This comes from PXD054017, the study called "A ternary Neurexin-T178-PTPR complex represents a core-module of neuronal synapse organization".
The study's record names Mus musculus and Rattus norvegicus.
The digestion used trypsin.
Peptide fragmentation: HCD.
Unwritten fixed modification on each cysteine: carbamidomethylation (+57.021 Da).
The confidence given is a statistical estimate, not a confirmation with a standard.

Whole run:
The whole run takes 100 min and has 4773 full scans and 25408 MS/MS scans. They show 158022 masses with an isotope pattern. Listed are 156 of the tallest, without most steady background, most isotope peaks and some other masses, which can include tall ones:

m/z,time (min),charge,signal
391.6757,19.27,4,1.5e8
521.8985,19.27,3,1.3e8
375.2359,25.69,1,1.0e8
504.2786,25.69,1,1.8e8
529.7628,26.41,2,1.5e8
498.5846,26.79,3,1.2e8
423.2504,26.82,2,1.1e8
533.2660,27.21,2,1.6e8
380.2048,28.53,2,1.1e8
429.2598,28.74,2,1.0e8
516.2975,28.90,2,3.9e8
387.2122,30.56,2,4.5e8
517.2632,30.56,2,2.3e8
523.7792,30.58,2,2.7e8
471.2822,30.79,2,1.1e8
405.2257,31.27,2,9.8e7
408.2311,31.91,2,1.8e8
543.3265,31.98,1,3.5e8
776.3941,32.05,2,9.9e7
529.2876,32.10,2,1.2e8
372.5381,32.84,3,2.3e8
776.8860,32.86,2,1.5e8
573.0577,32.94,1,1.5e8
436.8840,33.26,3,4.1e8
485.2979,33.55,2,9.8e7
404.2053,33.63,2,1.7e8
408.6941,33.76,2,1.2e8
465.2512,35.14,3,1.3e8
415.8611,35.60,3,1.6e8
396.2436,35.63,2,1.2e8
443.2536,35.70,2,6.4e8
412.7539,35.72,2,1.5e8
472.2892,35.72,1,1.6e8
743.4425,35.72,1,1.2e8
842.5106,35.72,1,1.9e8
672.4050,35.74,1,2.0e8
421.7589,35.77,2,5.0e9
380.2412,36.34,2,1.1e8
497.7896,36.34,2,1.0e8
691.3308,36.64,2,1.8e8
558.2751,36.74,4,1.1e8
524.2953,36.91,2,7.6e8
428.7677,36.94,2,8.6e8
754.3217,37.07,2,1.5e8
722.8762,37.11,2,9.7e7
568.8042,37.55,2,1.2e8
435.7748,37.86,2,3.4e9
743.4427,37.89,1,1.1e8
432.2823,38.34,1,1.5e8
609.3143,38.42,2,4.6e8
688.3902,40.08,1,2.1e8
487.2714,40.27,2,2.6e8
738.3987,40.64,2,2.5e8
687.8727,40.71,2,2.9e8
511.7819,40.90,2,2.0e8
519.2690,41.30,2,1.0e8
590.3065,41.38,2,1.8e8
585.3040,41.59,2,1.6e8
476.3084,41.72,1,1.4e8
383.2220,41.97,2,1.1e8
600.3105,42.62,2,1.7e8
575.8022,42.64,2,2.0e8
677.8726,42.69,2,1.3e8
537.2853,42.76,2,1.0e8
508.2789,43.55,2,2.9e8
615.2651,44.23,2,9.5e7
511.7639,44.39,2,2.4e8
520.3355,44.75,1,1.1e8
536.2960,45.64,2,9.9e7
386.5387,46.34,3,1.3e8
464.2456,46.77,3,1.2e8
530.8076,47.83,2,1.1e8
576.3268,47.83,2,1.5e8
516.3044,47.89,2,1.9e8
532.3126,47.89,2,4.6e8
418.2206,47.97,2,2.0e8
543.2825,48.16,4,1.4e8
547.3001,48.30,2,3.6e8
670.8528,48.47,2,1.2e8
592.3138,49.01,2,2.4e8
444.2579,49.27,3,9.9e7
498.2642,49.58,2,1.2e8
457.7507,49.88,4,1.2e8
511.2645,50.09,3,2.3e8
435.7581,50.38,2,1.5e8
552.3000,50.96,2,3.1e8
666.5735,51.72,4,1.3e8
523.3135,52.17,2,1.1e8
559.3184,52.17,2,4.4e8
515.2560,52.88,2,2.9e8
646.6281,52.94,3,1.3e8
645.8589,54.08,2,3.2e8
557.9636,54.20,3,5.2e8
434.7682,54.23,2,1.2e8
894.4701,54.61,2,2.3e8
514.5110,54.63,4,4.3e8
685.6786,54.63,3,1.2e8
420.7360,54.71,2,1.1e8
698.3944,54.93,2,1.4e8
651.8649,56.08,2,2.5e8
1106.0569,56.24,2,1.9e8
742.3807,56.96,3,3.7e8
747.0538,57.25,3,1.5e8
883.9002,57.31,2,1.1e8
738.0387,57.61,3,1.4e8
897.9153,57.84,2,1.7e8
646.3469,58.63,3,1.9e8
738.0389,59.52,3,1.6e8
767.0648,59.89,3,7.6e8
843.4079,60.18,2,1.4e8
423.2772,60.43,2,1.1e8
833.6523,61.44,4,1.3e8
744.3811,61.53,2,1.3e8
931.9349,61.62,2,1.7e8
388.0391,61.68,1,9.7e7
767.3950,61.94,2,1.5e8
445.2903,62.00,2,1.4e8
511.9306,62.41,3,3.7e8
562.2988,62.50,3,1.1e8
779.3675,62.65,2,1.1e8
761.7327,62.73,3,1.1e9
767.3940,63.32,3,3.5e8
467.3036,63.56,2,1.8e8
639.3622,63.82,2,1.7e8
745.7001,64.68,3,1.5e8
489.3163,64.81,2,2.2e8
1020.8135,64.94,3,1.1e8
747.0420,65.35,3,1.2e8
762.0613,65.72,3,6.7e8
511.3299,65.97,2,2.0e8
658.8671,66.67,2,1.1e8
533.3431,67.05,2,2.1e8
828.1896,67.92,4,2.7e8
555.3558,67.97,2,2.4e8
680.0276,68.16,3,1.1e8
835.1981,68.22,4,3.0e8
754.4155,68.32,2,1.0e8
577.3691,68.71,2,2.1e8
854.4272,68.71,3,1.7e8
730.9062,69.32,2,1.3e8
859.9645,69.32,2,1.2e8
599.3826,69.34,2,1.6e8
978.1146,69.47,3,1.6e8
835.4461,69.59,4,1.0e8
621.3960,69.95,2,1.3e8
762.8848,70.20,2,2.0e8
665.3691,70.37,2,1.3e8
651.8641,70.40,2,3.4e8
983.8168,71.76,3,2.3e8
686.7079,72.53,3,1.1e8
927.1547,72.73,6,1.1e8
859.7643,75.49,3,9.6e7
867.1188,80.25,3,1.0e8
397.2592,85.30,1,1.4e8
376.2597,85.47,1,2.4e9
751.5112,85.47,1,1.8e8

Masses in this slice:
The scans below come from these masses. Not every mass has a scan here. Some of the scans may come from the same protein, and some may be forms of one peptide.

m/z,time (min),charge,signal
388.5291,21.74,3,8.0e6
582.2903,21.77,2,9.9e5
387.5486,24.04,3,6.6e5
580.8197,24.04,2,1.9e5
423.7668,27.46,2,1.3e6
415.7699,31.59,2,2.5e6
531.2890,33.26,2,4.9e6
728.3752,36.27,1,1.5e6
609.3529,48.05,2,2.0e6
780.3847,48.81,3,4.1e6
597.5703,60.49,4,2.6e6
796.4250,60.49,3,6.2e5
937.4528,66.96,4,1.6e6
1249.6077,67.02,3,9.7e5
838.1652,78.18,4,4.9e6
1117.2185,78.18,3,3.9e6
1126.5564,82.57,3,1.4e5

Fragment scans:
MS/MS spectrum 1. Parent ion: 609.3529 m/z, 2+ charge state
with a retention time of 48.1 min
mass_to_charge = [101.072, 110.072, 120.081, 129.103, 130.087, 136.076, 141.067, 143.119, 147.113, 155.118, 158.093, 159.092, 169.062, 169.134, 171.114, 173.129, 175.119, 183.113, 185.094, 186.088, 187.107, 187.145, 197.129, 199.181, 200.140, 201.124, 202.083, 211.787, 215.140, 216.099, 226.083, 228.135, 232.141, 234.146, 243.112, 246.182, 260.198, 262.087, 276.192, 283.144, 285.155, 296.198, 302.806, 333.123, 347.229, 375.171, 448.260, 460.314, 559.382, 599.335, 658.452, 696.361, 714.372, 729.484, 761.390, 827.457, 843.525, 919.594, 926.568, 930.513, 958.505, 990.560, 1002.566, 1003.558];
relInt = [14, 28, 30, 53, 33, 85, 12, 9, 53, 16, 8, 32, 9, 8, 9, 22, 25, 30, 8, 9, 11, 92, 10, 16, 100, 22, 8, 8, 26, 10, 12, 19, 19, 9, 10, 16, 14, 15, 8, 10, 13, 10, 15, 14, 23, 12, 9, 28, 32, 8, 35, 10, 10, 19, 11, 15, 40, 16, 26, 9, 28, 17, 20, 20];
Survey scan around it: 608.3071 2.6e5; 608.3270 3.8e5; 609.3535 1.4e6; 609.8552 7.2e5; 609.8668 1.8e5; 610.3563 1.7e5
Ion assignments: 147.11 y1 +K, 246.18 y2 +V, 347.23 y3 +T, 460.31 y4 +L, 559.38 y5 +V, 658.45 y6 +V, 729.48 y7 +A, 843.53 y8 +N, 990.56 y9 +M(ox), 228.14 b2 +NL, 375.17 b3 +M(ox), 129.10 y1-H2O, 130.09 y1-NH3, 926.57 y9-CH4SO, 200.14 a2, 285.16 internal-NAV, 333.12 internal-M(ox)NA
Top candidate: NLM(ox)NAVVLTVK
Confidence: very strong, 99%
Protein: Catenin alpha-2 (Ctnna2, Q61301, Mus musculus)

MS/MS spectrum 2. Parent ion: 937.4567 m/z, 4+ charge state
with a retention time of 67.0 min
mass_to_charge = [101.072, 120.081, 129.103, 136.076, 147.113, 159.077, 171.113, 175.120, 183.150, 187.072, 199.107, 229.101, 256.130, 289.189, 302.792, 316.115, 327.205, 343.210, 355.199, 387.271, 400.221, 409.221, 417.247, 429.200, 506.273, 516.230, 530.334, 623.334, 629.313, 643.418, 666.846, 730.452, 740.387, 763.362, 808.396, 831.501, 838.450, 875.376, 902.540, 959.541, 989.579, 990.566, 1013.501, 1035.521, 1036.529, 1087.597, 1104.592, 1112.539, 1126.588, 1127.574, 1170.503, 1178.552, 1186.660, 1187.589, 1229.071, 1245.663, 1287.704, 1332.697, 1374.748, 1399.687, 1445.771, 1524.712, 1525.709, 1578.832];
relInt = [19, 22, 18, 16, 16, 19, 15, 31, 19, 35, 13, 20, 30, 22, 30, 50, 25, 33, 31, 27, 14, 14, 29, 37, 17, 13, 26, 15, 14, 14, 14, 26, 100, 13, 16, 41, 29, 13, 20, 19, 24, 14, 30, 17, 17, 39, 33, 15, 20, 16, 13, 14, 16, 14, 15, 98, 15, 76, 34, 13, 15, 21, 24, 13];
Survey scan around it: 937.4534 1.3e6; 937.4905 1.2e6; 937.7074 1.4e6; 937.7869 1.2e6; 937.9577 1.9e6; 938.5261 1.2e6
Ion assignments: 147.11 y1 +K, 289.19 y3 +AA, 417.25 y4 +Q, 530.33 y5 +I, 643.42 y6 +L, 730.45 y7 +S, 831.50 y8 +T, 902.54 y9 +A, 989.58 y10 +S, 1104.59 y11 +D, 159.08 b2 +AS, 400.22 b4 +QL, 838.45 b8, 1036.53 b10 +PT, 1524.71 b15, 129.10 y1-H2O, 1178.55 b11-H2O, 355.20 internal-PIGS, 101.07 immonium Q, 1525.71 b15 isotope
Top candidate: ASQLSTHLPTCAEGAPIGSGSSDSSMLDSATSLIQAAK
Confidence: strong, 90%
Protein: Catenin alpha-2 (Ctnna2, Q61301, Mus musculus)

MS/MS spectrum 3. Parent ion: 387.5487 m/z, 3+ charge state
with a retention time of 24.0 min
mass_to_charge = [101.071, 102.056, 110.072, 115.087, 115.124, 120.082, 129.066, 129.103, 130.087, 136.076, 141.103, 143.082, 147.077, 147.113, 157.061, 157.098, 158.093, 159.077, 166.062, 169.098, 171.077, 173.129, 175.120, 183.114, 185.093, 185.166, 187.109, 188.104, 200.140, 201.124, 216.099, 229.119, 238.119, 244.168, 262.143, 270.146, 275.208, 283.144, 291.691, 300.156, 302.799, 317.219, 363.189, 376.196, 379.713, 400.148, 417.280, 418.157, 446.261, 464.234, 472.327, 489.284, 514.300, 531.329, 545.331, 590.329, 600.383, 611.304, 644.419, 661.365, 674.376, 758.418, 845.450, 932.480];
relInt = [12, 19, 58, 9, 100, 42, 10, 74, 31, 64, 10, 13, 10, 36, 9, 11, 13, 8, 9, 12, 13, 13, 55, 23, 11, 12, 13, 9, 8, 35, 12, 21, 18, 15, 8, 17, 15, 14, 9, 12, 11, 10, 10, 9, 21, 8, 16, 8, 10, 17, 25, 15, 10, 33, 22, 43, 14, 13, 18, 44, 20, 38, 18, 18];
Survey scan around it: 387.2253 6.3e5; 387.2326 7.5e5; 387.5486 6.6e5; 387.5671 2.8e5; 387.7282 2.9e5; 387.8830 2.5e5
Ion assignments: 147.11 y1 +K, 275.21 y2 +K, 417.28 y4 +AA, 531.33 y5 +N, 644.42 y6 +I, 216.10 b2 +NT, 418.16 b4 +SD, 129.10 y1-H2O, 130.09 y1-NH3, 514.30 y5-NH3, 400.15 b4-H2O, 188.10 a2
Top candidate: NTSDVINAAKK
Confidence: strong, 90%
Protein: Catenin alpha-2 (Ctnna2, Q61301, Mus musculus)

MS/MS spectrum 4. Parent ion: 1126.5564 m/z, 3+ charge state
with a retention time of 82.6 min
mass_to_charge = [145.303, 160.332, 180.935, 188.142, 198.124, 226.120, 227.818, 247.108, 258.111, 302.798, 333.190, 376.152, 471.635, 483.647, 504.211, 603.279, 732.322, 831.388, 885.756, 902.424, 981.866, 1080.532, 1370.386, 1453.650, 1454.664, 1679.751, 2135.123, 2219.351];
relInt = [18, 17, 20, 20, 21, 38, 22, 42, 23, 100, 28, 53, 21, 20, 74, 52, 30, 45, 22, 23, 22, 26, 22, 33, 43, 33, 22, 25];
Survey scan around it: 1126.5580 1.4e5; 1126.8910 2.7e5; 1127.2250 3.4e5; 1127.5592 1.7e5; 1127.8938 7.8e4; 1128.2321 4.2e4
Ion assignments: 333.19 y3 +ASR, 1453.65 y12, 247.11 b2 +(fo)-FA, 376.15 b3 +E, 504.21 b4 +Q, 603.28 b5 +V, 732.32 b6 +E, 831.39 b7 +V, 902.42 b8 +A, 198.12 internal-PQ-CO, 226.12 internal-PQ, 258.11 internal-EQ, 1454.66 y12 isotope
Top candidate: (fo)-FAEQVEVAIEALSANVPQPFEENEFIDASR
Confidence: weak, 40%
Protein: Catenin alpha-2 (Ctnna2, Q61301, Mus musculus), if the peptide is right

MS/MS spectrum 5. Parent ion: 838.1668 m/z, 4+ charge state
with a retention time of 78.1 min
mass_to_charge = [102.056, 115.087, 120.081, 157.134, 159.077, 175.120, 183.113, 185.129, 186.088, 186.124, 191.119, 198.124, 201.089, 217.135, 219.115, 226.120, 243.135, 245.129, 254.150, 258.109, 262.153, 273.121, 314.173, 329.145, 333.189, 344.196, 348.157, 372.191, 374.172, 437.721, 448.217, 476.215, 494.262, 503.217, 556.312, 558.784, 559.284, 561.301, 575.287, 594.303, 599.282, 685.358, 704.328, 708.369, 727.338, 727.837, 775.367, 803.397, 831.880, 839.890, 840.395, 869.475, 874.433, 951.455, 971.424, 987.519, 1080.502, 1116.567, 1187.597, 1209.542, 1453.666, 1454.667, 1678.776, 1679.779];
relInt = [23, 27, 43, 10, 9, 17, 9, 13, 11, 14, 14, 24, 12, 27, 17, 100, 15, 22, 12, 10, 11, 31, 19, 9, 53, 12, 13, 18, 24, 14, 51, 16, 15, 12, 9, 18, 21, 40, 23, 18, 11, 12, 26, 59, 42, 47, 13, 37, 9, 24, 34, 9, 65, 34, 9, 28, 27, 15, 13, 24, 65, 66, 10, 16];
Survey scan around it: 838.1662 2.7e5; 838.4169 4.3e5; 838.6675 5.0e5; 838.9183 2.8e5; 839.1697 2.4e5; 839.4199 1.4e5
Ion assignments: 175.12 y1 +R, 262.15 y2 +S, 333.19 y3 +A, 448.22 y4 +D, 561.30 y5 +I, 708.37 y6 +F, 951.46 y8 +NE, 1080.50 y9 +E, 1209.54 y10 +E, 1453.67 y12 +PF, 727.34 y12++, 1678.78 y14 +PQ, 839.89 y14++, 219.12 b2 +FA, 348.16 b3 +E, 476.22 b4 +Q, 575.29 b5 +V, 704.33 b6 +E, 803.40 b7 +V, 874.43 b8 +A, 987.52 b9 +I, 1116.57 b10 +E, 1187.60 b11 +A, 245.13 y2-NH3, 191.12 a2, 157.13 internal-AI-CO, 159.08 internal-SA, 185.13 internal-AI, 186.09 internal-AN, 198.12 internal-PQ-CO, 201.09 internal-AE, 226.12 internal-PQ, 243.14 internal-IE, 258.11 internal-EQ, 273.12 internal-SAN, 314.17 internal-AIE, 329.15 internal-AEQ, 372.19 internal-SANV, 374.17 internal-PFE, 503.22 internal-PFEE, 599.28 internal-PQPFE, 102.06 immonium E, 120.08 immonium F, 727.84 y12++ isotope, 840.40 y14++ isotope, 1454.67 y12 isotope, 1679.78 y14 isotope
Top candidate: FAEQVEVAIEALSANVPQPFEENEFIDASR
Confidence: very strong, 99%
Protein: Catenin alpha-2 (Ctnna2, Q61301, Mus musculus)

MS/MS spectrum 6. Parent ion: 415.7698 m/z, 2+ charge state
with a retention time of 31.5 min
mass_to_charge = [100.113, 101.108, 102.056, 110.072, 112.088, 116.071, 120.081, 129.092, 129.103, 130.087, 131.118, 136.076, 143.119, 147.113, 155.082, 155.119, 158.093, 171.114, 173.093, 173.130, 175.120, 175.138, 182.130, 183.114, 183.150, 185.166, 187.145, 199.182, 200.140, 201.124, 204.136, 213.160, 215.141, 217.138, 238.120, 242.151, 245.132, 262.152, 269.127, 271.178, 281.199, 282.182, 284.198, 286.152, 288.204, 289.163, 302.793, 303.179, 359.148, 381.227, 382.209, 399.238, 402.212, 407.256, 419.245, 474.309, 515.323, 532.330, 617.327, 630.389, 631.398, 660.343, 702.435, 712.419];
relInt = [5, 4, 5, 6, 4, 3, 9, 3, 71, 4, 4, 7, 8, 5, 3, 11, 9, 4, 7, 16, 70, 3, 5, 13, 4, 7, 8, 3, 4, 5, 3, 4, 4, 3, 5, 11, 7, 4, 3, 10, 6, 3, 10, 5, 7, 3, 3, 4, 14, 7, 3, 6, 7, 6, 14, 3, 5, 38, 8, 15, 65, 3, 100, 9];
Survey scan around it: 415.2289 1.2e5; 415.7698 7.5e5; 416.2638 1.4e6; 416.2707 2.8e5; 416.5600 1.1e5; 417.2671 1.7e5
Ion assignments: 175.12 y1 +R, 288.20 y2 +I, 419.25 y3 +M, 532.33 y4 +L, 631.40 y5 +V, 702.44 y6 +A, 200.14 b2 +KA, 158.09 y1-NH3, 271.18 y2-NH3, 182.13 b2-H2O, 183.11 b2-NH3, 281.20 b3-H2O, 282.18 b3-NH3, 101.11 a1, 407.26 parent-NH3++, 143.12 internal-AV-CO, 171.11 internal-AV, 185.17 internal-VL-CO, 213.16 internal-VL, 217.14 internal-LM-CO, 245.13 internal-LM, 284.20 internal-AVL, 112.09 immonium R-NH3
Top candidate: KAVLMIR
Confidence: very strong, 99%
Protein: Catenin alpha-2 (Ctnna2, Q61301, Mus musculus) (or a close relative)

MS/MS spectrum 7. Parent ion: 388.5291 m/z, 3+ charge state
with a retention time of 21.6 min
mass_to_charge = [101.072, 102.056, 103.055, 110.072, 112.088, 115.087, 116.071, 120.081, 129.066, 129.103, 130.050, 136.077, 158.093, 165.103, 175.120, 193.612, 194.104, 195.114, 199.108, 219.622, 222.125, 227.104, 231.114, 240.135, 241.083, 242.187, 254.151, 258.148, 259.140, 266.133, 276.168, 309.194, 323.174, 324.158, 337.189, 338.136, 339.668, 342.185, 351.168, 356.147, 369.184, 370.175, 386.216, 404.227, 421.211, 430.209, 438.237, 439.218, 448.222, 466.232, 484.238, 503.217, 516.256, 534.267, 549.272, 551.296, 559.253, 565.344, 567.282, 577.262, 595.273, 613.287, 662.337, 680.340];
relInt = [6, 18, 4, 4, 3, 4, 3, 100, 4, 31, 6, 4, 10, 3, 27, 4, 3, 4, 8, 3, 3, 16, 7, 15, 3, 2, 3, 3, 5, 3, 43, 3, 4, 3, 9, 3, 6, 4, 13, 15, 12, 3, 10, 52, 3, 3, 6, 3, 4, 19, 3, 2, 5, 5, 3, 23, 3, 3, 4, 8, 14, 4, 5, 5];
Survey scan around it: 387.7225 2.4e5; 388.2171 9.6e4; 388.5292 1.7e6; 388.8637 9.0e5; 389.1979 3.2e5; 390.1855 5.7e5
Ion assignments: 175.12 y1 +R, 276.17 y2 +T, 404.23 y3 +Q, 551.30 y4 +F, 680.34 y5 +E, 258.15 b2 +EK, 484.24 b4 +PE, 613.29 b5 +E, 158.09 y1-NH3, 259.14 y2-NH3, 386.22 y3-H2O, 193.61 y3-H2O++, 194.10 y3-NH3++, 534.27 y4-NH3, 240.14 b2-H2O, 337.19 b3-H2O, 466.23 b4-H2O, 595.27 b5-H2O, 102.06 a1, 199.11 internal-PE-CO, 227.10 internal-PE, 338.14 internal-PEE-H2O, 356.15 internal-PEE, 503.22 internal-PEEF, 101.07 immonium Q, 112.09 immonium R-NH3, 120.08 immonium F
Top candidate: EKPEEFQTR
Confidence: very strong, 99%
Protein: Catenin alpha-2 (Ctnna2, Q61301, Mus musculus)

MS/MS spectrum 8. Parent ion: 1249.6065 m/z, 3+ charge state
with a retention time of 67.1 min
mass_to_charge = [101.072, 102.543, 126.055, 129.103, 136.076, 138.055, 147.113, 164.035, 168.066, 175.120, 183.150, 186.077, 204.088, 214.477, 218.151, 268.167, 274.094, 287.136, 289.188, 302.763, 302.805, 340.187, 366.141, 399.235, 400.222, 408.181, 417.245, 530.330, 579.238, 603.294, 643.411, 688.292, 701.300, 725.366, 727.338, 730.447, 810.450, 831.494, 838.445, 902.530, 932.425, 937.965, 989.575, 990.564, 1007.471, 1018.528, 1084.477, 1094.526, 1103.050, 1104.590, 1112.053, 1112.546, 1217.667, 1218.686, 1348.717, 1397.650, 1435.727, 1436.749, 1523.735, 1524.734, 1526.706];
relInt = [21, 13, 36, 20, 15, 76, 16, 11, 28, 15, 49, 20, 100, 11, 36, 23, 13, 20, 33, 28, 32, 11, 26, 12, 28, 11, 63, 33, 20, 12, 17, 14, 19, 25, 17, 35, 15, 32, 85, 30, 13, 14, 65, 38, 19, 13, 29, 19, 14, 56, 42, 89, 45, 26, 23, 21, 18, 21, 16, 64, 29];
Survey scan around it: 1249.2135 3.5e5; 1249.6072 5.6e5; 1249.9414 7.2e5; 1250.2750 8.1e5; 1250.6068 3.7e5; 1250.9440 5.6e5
Same neutral mass as scan 2, at another charge and at about the same time. Shared peaks include scan 2's y4, y5, y6, y7, y8, y9, y10 and y11.
Ion assignments: 147.11 y1 +K, 218.15 y2 +A, 289.19 y3 +A, 417.25 y4 +Q, 530.33 y5 +I, 643.41 y6 +L, 730.45 y7 +S, 831.49 y8 +T, 902.53 y9 +A, 989.58 y10 +S, 1104.59 y11 +D, 1217.67 y12 +L, 1348.72 y13 +M, 1435.73 y14 +S, 1112.05 y23++, 287.14 b3 +ASQ, 400.22 b4 +L, 725.37 b7 +STH, 838.45 b8 +L, 727.34 b14++, 1524.73 b15 +A, 129.10 y1-H2O, 399.24 y4-H2O, 1103.05 y23-H2O++, 1397.65 y29-H2O++, 1018.53 b10-H2O, 810.45 a8, 268.17 internal-PIG, 101.07 immonium Q, 1112.55 y23++ isotope
Top candidate: ASQLSTHLPTCAEGAPIGSGSSDSSMLDSATSLIQAAK
Confidence: very strong, 99%
Protein: Catenin alpha-2 (Ctnna2, Q61301, Mus musculus)

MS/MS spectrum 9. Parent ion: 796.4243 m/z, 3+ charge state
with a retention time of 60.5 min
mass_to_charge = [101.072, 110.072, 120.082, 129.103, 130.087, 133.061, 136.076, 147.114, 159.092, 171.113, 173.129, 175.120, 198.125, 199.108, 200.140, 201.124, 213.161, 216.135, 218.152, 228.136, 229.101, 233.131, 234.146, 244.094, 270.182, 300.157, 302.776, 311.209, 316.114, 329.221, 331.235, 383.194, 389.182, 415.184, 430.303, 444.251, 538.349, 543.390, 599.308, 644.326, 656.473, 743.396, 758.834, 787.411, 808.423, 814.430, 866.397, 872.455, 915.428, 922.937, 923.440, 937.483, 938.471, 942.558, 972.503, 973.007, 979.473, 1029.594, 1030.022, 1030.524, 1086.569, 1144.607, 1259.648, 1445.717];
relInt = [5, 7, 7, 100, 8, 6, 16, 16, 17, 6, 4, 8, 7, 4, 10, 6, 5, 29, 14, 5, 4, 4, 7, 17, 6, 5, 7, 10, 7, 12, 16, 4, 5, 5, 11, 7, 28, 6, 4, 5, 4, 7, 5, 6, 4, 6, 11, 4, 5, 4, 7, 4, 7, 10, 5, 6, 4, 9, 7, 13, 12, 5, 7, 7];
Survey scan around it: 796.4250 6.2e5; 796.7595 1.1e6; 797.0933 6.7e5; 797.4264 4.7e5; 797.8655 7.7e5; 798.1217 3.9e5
Ion assignments: 147.11 y1 +K, 218.15 y2 +A, 331.24 y3 +L, 430.30 y4 +V, 543.39 y5 +I, 656.47 y6 +I, 942.56 y9 +GND, 1029.59 y10 +S, 1144.61 y11 +D, 1259.65 y12 +D, 787.41 y14++ +KW, 872.46 y16++ +VA, 972.50 y18++ +AE, 1030.02 y19++ +D, 1086.57 y20++ +L, 216.14 b2 +SK, 329.22 b3 +L, 444.25 b4 +D, 644.33 b6 +AE, 743.40 b7 +V, 814.43 b8 +A, 1445.72 b13, 866.40 b16++ +GND, 922.94 b17++ +I, 979.47 b18++ +I, 129.10 y1-H2O, 130.09 y1-NH3, 200.14 y2-H2O, 201.12 y2-NH3, 198.13 b2-H2O, 199.11 b2-NH3, 311.21 b3-H2O, 171.11 internal-VA, 213.16 internal-IV, 300.16 internal-LDA, 316.11 internal-DAE, 415.18 internal-DAEV, 159.09 immonium W, 923.44 b17++ isotope, 973.01 y18++ isotope, 1030.52 y19++ isotope
Top candidate: SKLDAEVAKWDDSGNDIIVLAK
Confidence: very strong, 99%
Protein: Catenin alpha-2 (Ctnna2, Q61301, Mus musculus)

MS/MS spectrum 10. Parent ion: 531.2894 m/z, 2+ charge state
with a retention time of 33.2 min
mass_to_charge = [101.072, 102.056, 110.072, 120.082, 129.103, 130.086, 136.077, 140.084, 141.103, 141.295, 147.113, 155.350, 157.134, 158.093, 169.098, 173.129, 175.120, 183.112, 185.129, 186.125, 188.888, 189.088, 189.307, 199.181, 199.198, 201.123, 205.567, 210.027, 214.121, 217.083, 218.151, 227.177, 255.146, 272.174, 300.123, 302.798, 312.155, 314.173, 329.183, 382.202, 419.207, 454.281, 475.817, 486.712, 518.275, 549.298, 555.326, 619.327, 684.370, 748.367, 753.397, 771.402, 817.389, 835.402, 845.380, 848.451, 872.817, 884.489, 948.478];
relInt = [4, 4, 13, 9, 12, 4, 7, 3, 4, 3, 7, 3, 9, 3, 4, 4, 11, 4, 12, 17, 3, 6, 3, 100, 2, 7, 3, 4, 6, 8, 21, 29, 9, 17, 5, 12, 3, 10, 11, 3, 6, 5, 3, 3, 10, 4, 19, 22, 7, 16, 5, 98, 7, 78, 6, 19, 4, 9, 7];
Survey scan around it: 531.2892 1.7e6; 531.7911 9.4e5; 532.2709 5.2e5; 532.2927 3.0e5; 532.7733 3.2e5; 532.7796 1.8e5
Ion assignments: 175.12 y1 +R, 272.17 y2 +P, 419.21 y3 +M(ox), 518.28 y4 +V, 619.33 y5 +T, 748.37 y6 +E, 835.40 y7 +S, 948.48 y8 +L, 227.18 b2 +LL, 158.09 y1-NH3, 255.15 y2-NH3, 454.28 y4-CH4SO, 555.33 y5-CH4SO, 684.37 y6-CH4SO, 771.40 y7-CH4SO, 817.39 y7-H2O, 884.49 y8-CH4SO, 199.18 a2, 173.13 internal-LS-CO, 183.11 internal-LS-H2O, 189.09 internal-SE-CO, 201.12 internal-LS, 217.08 internal-SE, 102.06 immonium E
Top candidate: LLSETVM(ox)PR
Confidence: very strong, 99%
Protein: Catenin alpha-2 (Ctnna2, Q61301, Mus musculus)

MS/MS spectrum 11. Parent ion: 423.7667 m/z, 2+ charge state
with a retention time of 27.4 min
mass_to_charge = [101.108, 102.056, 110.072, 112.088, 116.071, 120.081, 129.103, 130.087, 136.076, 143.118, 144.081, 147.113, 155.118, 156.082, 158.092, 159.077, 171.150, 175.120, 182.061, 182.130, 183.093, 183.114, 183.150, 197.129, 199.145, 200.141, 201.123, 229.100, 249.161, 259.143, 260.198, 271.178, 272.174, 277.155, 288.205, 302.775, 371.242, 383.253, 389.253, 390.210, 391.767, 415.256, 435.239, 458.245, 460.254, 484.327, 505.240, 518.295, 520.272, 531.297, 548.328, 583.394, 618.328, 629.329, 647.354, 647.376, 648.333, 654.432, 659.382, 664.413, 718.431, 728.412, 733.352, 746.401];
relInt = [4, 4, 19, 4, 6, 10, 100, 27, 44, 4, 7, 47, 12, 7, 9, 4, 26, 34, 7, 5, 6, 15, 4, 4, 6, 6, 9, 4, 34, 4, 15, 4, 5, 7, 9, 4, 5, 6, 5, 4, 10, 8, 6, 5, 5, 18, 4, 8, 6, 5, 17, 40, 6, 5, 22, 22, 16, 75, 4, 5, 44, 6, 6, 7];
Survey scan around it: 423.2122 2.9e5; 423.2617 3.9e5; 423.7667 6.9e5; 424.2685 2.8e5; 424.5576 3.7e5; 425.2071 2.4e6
Compared with scan 6, this peptide measures about 15.99 Da heavier. Recurring here: scan 6's b2, y1 and y2. Shifted by that mass: scan 6's y3 to 435.24, y4 to 548.33, y6 to 718.43.
Ion assignments: 175.12 y1 +R, 288.21 y2 +I, 435.24 y3 +M(ox), 548.33 y4 +L, 718.43 y6 +AV, 200.14 b2 +KA, 158.09 y1-NH3, 271.18 y2-NH3, 371.24 y3-CH4SO, 484.33 y4-CH4SO, 531.30 y4-NH3, 583.39 y5-CH4SO, 654.43 y6-CH4SO, 182.13 b2-H2O, 183.11 b2-NH3, 101.11 a1, 391.77 parent-CH4SO++, 415.26 parent-NH3++, 112.09 immonium R-NH3
Top candidate: KAVLM(ox)IR
Confidence: very strong, 99%
Protein: Catenin alpha-2 (Ctnna2, Q61301, Mus musculus) (or a close relative)

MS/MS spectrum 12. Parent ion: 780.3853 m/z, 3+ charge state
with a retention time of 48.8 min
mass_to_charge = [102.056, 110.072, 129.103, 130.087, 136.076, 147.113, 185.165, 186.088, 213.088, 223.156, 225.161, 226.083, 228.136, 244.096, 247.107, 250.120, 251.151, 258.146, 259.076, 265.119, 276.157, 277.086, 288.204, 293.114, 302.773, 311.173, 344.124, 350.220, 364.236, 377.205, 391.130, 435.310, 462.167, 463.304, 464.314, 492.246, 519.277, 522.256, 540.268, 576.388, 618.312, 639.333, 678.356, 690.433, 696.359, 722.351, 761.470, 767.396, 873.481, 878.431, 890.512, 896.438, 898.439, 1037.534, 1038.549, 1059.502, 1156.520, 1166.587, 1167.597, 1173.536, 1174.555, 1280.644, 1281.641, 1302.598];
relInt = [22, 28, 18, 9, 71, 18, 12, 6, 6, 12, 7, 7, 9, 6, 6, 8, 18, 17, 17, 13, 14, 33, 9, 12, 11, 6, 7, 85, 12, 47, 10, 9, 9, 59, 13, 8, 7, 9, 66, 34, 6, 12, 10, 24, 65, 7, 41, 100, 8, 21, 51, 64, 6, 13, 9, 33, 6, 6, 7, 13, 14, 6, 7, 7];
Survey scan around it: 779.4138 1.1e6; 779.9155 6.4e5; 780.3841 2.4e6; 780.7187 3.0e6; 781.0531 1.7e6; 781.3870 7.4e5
Ion assignments: 147.11 y1 +K, 276.16 y2 +E, 377.21 y3 +T, 540.27 y4 +Y, 639.33 y5 +V, 696.36 y6 +G, 767.40 y7 +A, 896.44 y8 +E, 1059.50 y9 +Y, 1173.54 y10 +N, 1302.60 y11 +E, 350.22 b3 +VIH, 463.30 b4 +I, 576.39 b5 +I, 690.43 b6 +N, 761.47 b7 +A, 890.51 b8 +E, 519.28 b9++ +M(ox), 1166.59 b10 +E, 1280.64 b11 +N, 722.35 b12++ +Y, 129.10 y1-H2O, 130.09 y1-NH3, 258.15 y2-H2O, 522.26 y4-H2O, 878.43 y8-H2O, 1156.52 y10-NH3, 873.48 b8-NH3, 185.17 a2, 435.31 a4, 186.09 internal-NA, 223.16 internal-IH-CO, 226.08 internal-EN-H2O, 228.14 internal-IN, 244.10 internal-EN, 247.11 internal-YT-H2O, 251.15 internal-IH, 259.08 internal-EM(ox)-H2O, 265.12 internal-YT, 277.09 internal-EM(ox), 293.11 internal-YE, 364.24 internal-IHI, 391.13 internal-M(ox)EN, 462.17 internal-NAEM(ox), 102.06 immonium E, 110.07 immonium H, 136.08 immonium Y, 1167.60 b10 isotope, 1281.64 b11 isotope
Top candidate: VIHIINAEM(ox)ENYEAGVYTEK
Confidence: very strong, 99%
Protein: Catenin alpha-2 (Ctnna2, Q61301, Mus musculus)

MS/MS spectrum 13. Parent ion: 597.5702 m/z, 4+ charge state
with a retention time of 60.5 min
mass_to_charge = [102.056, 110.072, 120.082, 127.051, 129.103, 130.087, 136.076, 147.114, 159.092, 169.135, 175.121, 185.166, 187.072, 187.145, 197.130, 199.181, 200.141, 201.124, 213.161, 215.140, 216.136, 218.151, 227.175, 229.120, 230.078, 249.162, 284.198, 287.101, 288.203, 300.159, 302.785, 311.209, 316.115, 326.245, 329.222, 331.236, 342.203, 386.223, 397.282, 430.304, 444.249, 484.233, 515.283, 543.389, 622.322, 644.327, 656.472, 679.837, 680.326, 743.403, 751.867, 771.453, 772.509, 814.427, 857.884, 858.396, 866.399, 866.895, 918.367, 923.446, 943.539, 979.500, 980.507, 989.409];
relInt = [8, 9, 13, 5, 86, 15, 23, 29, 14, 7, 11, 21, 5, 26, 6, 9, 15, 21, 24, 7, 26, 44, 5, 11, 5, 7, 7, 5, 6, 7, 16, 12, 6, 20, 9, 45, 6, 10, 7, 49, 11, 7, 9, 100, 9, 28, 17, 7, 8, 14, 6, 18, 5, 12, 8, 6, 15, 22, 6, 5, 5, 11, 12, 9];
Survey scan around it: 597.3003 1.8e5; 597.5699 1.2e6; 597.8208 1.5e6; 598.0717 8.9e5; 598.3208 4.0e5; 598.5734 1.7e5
The same neutral mass as scan 9, in a different charge state and at about the same time. The peaks in common include scan 9's b7, b16++, y1, y2, y3, y4, y5 and y6.
Ion assignments: 147.11 y1 +K, 218.15 y2 +A, 331.24 y3 +L, 430.30 y4 +V, 543.39 y5 +I, 656.47 y6 +I, 216.14 b2 +SK, 329.22 b3 +L, 444.25 b4 +D, 515.28 b5 +A, 644.33 b6 +E, 743.40 b7 +V, 622.32 b11++, 679.84 b12++ +D, 751.87 b14++ +SG, 866.40 b16++ +ND, 129.10 y1-H2O, 130.09 y1-NH3, 200.14 y2-H2O, 201.12 y2-NH3, 311.21 b3-H2O, 857.88 b16-NH3++, 185.17 internal-IV-CO, 187.07 internal-DA, 199.18 internal-II-CO, 213.16 internal-IV, 227.18 internal-II, 229.12 internal-LD, 230.08 internal-ND, 284.20 internal-VLA, 287.10 internal-GND, 300.16 internal-LDA, 316.12 internal-DAE, 326.25 internal-IIV, 342.20 internal-DII, 386.22 internal-AKW, 397.28 internal-IVLA, 102.06 immonium E, 159.09 immonium W, 866.90 b16++ isotope
Top candidate: SKLDAEVAKWDDSGNDIIVLAK
Confidence: very strong, 99%
Protein: Catenin alpha-2 (Ctnna2, Q61301, Mus musculus)

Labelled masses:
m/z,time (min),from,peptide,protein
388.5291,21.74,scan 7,EKPEEFQTR,Ctnna2
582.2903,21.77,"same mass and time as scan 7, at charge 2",EKPEEFQTR,Ctnna2
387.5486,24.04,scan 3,NTSDVINAAKK,Ctnna2
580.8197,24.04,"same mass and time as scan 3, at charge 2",NTSDVINAAKK,Ctnna2
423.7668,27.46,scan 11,KAVLM(ox)IR,Ctnna2 (or a close relative)
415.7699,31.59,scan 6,KAVLMIR,Ctnna2 (or a close relative)
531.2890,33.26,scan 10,LLSETVM(ox)PR,Ctnna2
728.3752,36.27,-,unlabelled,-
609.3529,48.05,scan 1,NLM(ox)NAVVLTVK,Ctnna2
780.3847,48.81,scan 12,VIHIINAEM(ox)ENYEAGVYTEK,Ctnna2
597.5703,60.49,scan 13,SKLDAEVAKWDDSGNDIIVLAK,Ctnna2
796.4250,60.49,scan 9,SKLDAEVAKWDDSGNDIIVLAK,Ctnna2
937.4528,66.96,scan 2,ASQLSTHLPTCAEGAPIGSGSSDSSMLDSATSLIQAAK,Ctnna2
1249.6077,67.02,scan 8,ASQLSTHLPTCAEGAPIGSGSSDSSMLDSATSLIQAAK,Ctnna2
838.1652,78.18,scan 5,FAEQVEVAIEALSANVPQPFEENEFIDASR,Ctnna2
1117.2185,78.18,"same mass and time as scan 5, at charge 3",FAEQVEVAIEALSANVPQPFEENEFIDASR,Ctnna2
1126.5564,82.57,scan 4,(fo)-FAEQVEVAIEALSANVPQPFEENEFIDASR (only a guess),"Ctnna2, if the peptide is right"

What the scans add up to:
- Scans 1, 2, 3, 5, 6, 7, 8, 9, 10, 11, 12 and 13: 9 peptides of Catenin alpha-2 (Ctnna2, Q61301, Mus musculus). These scans cover residues 550-569, 576-614, 625-631, 695-716, 737-747, 833-881 and 920-928 of its 953 residues. 1 of the peptides could also come from a close relative. Scan 4 may belong here too.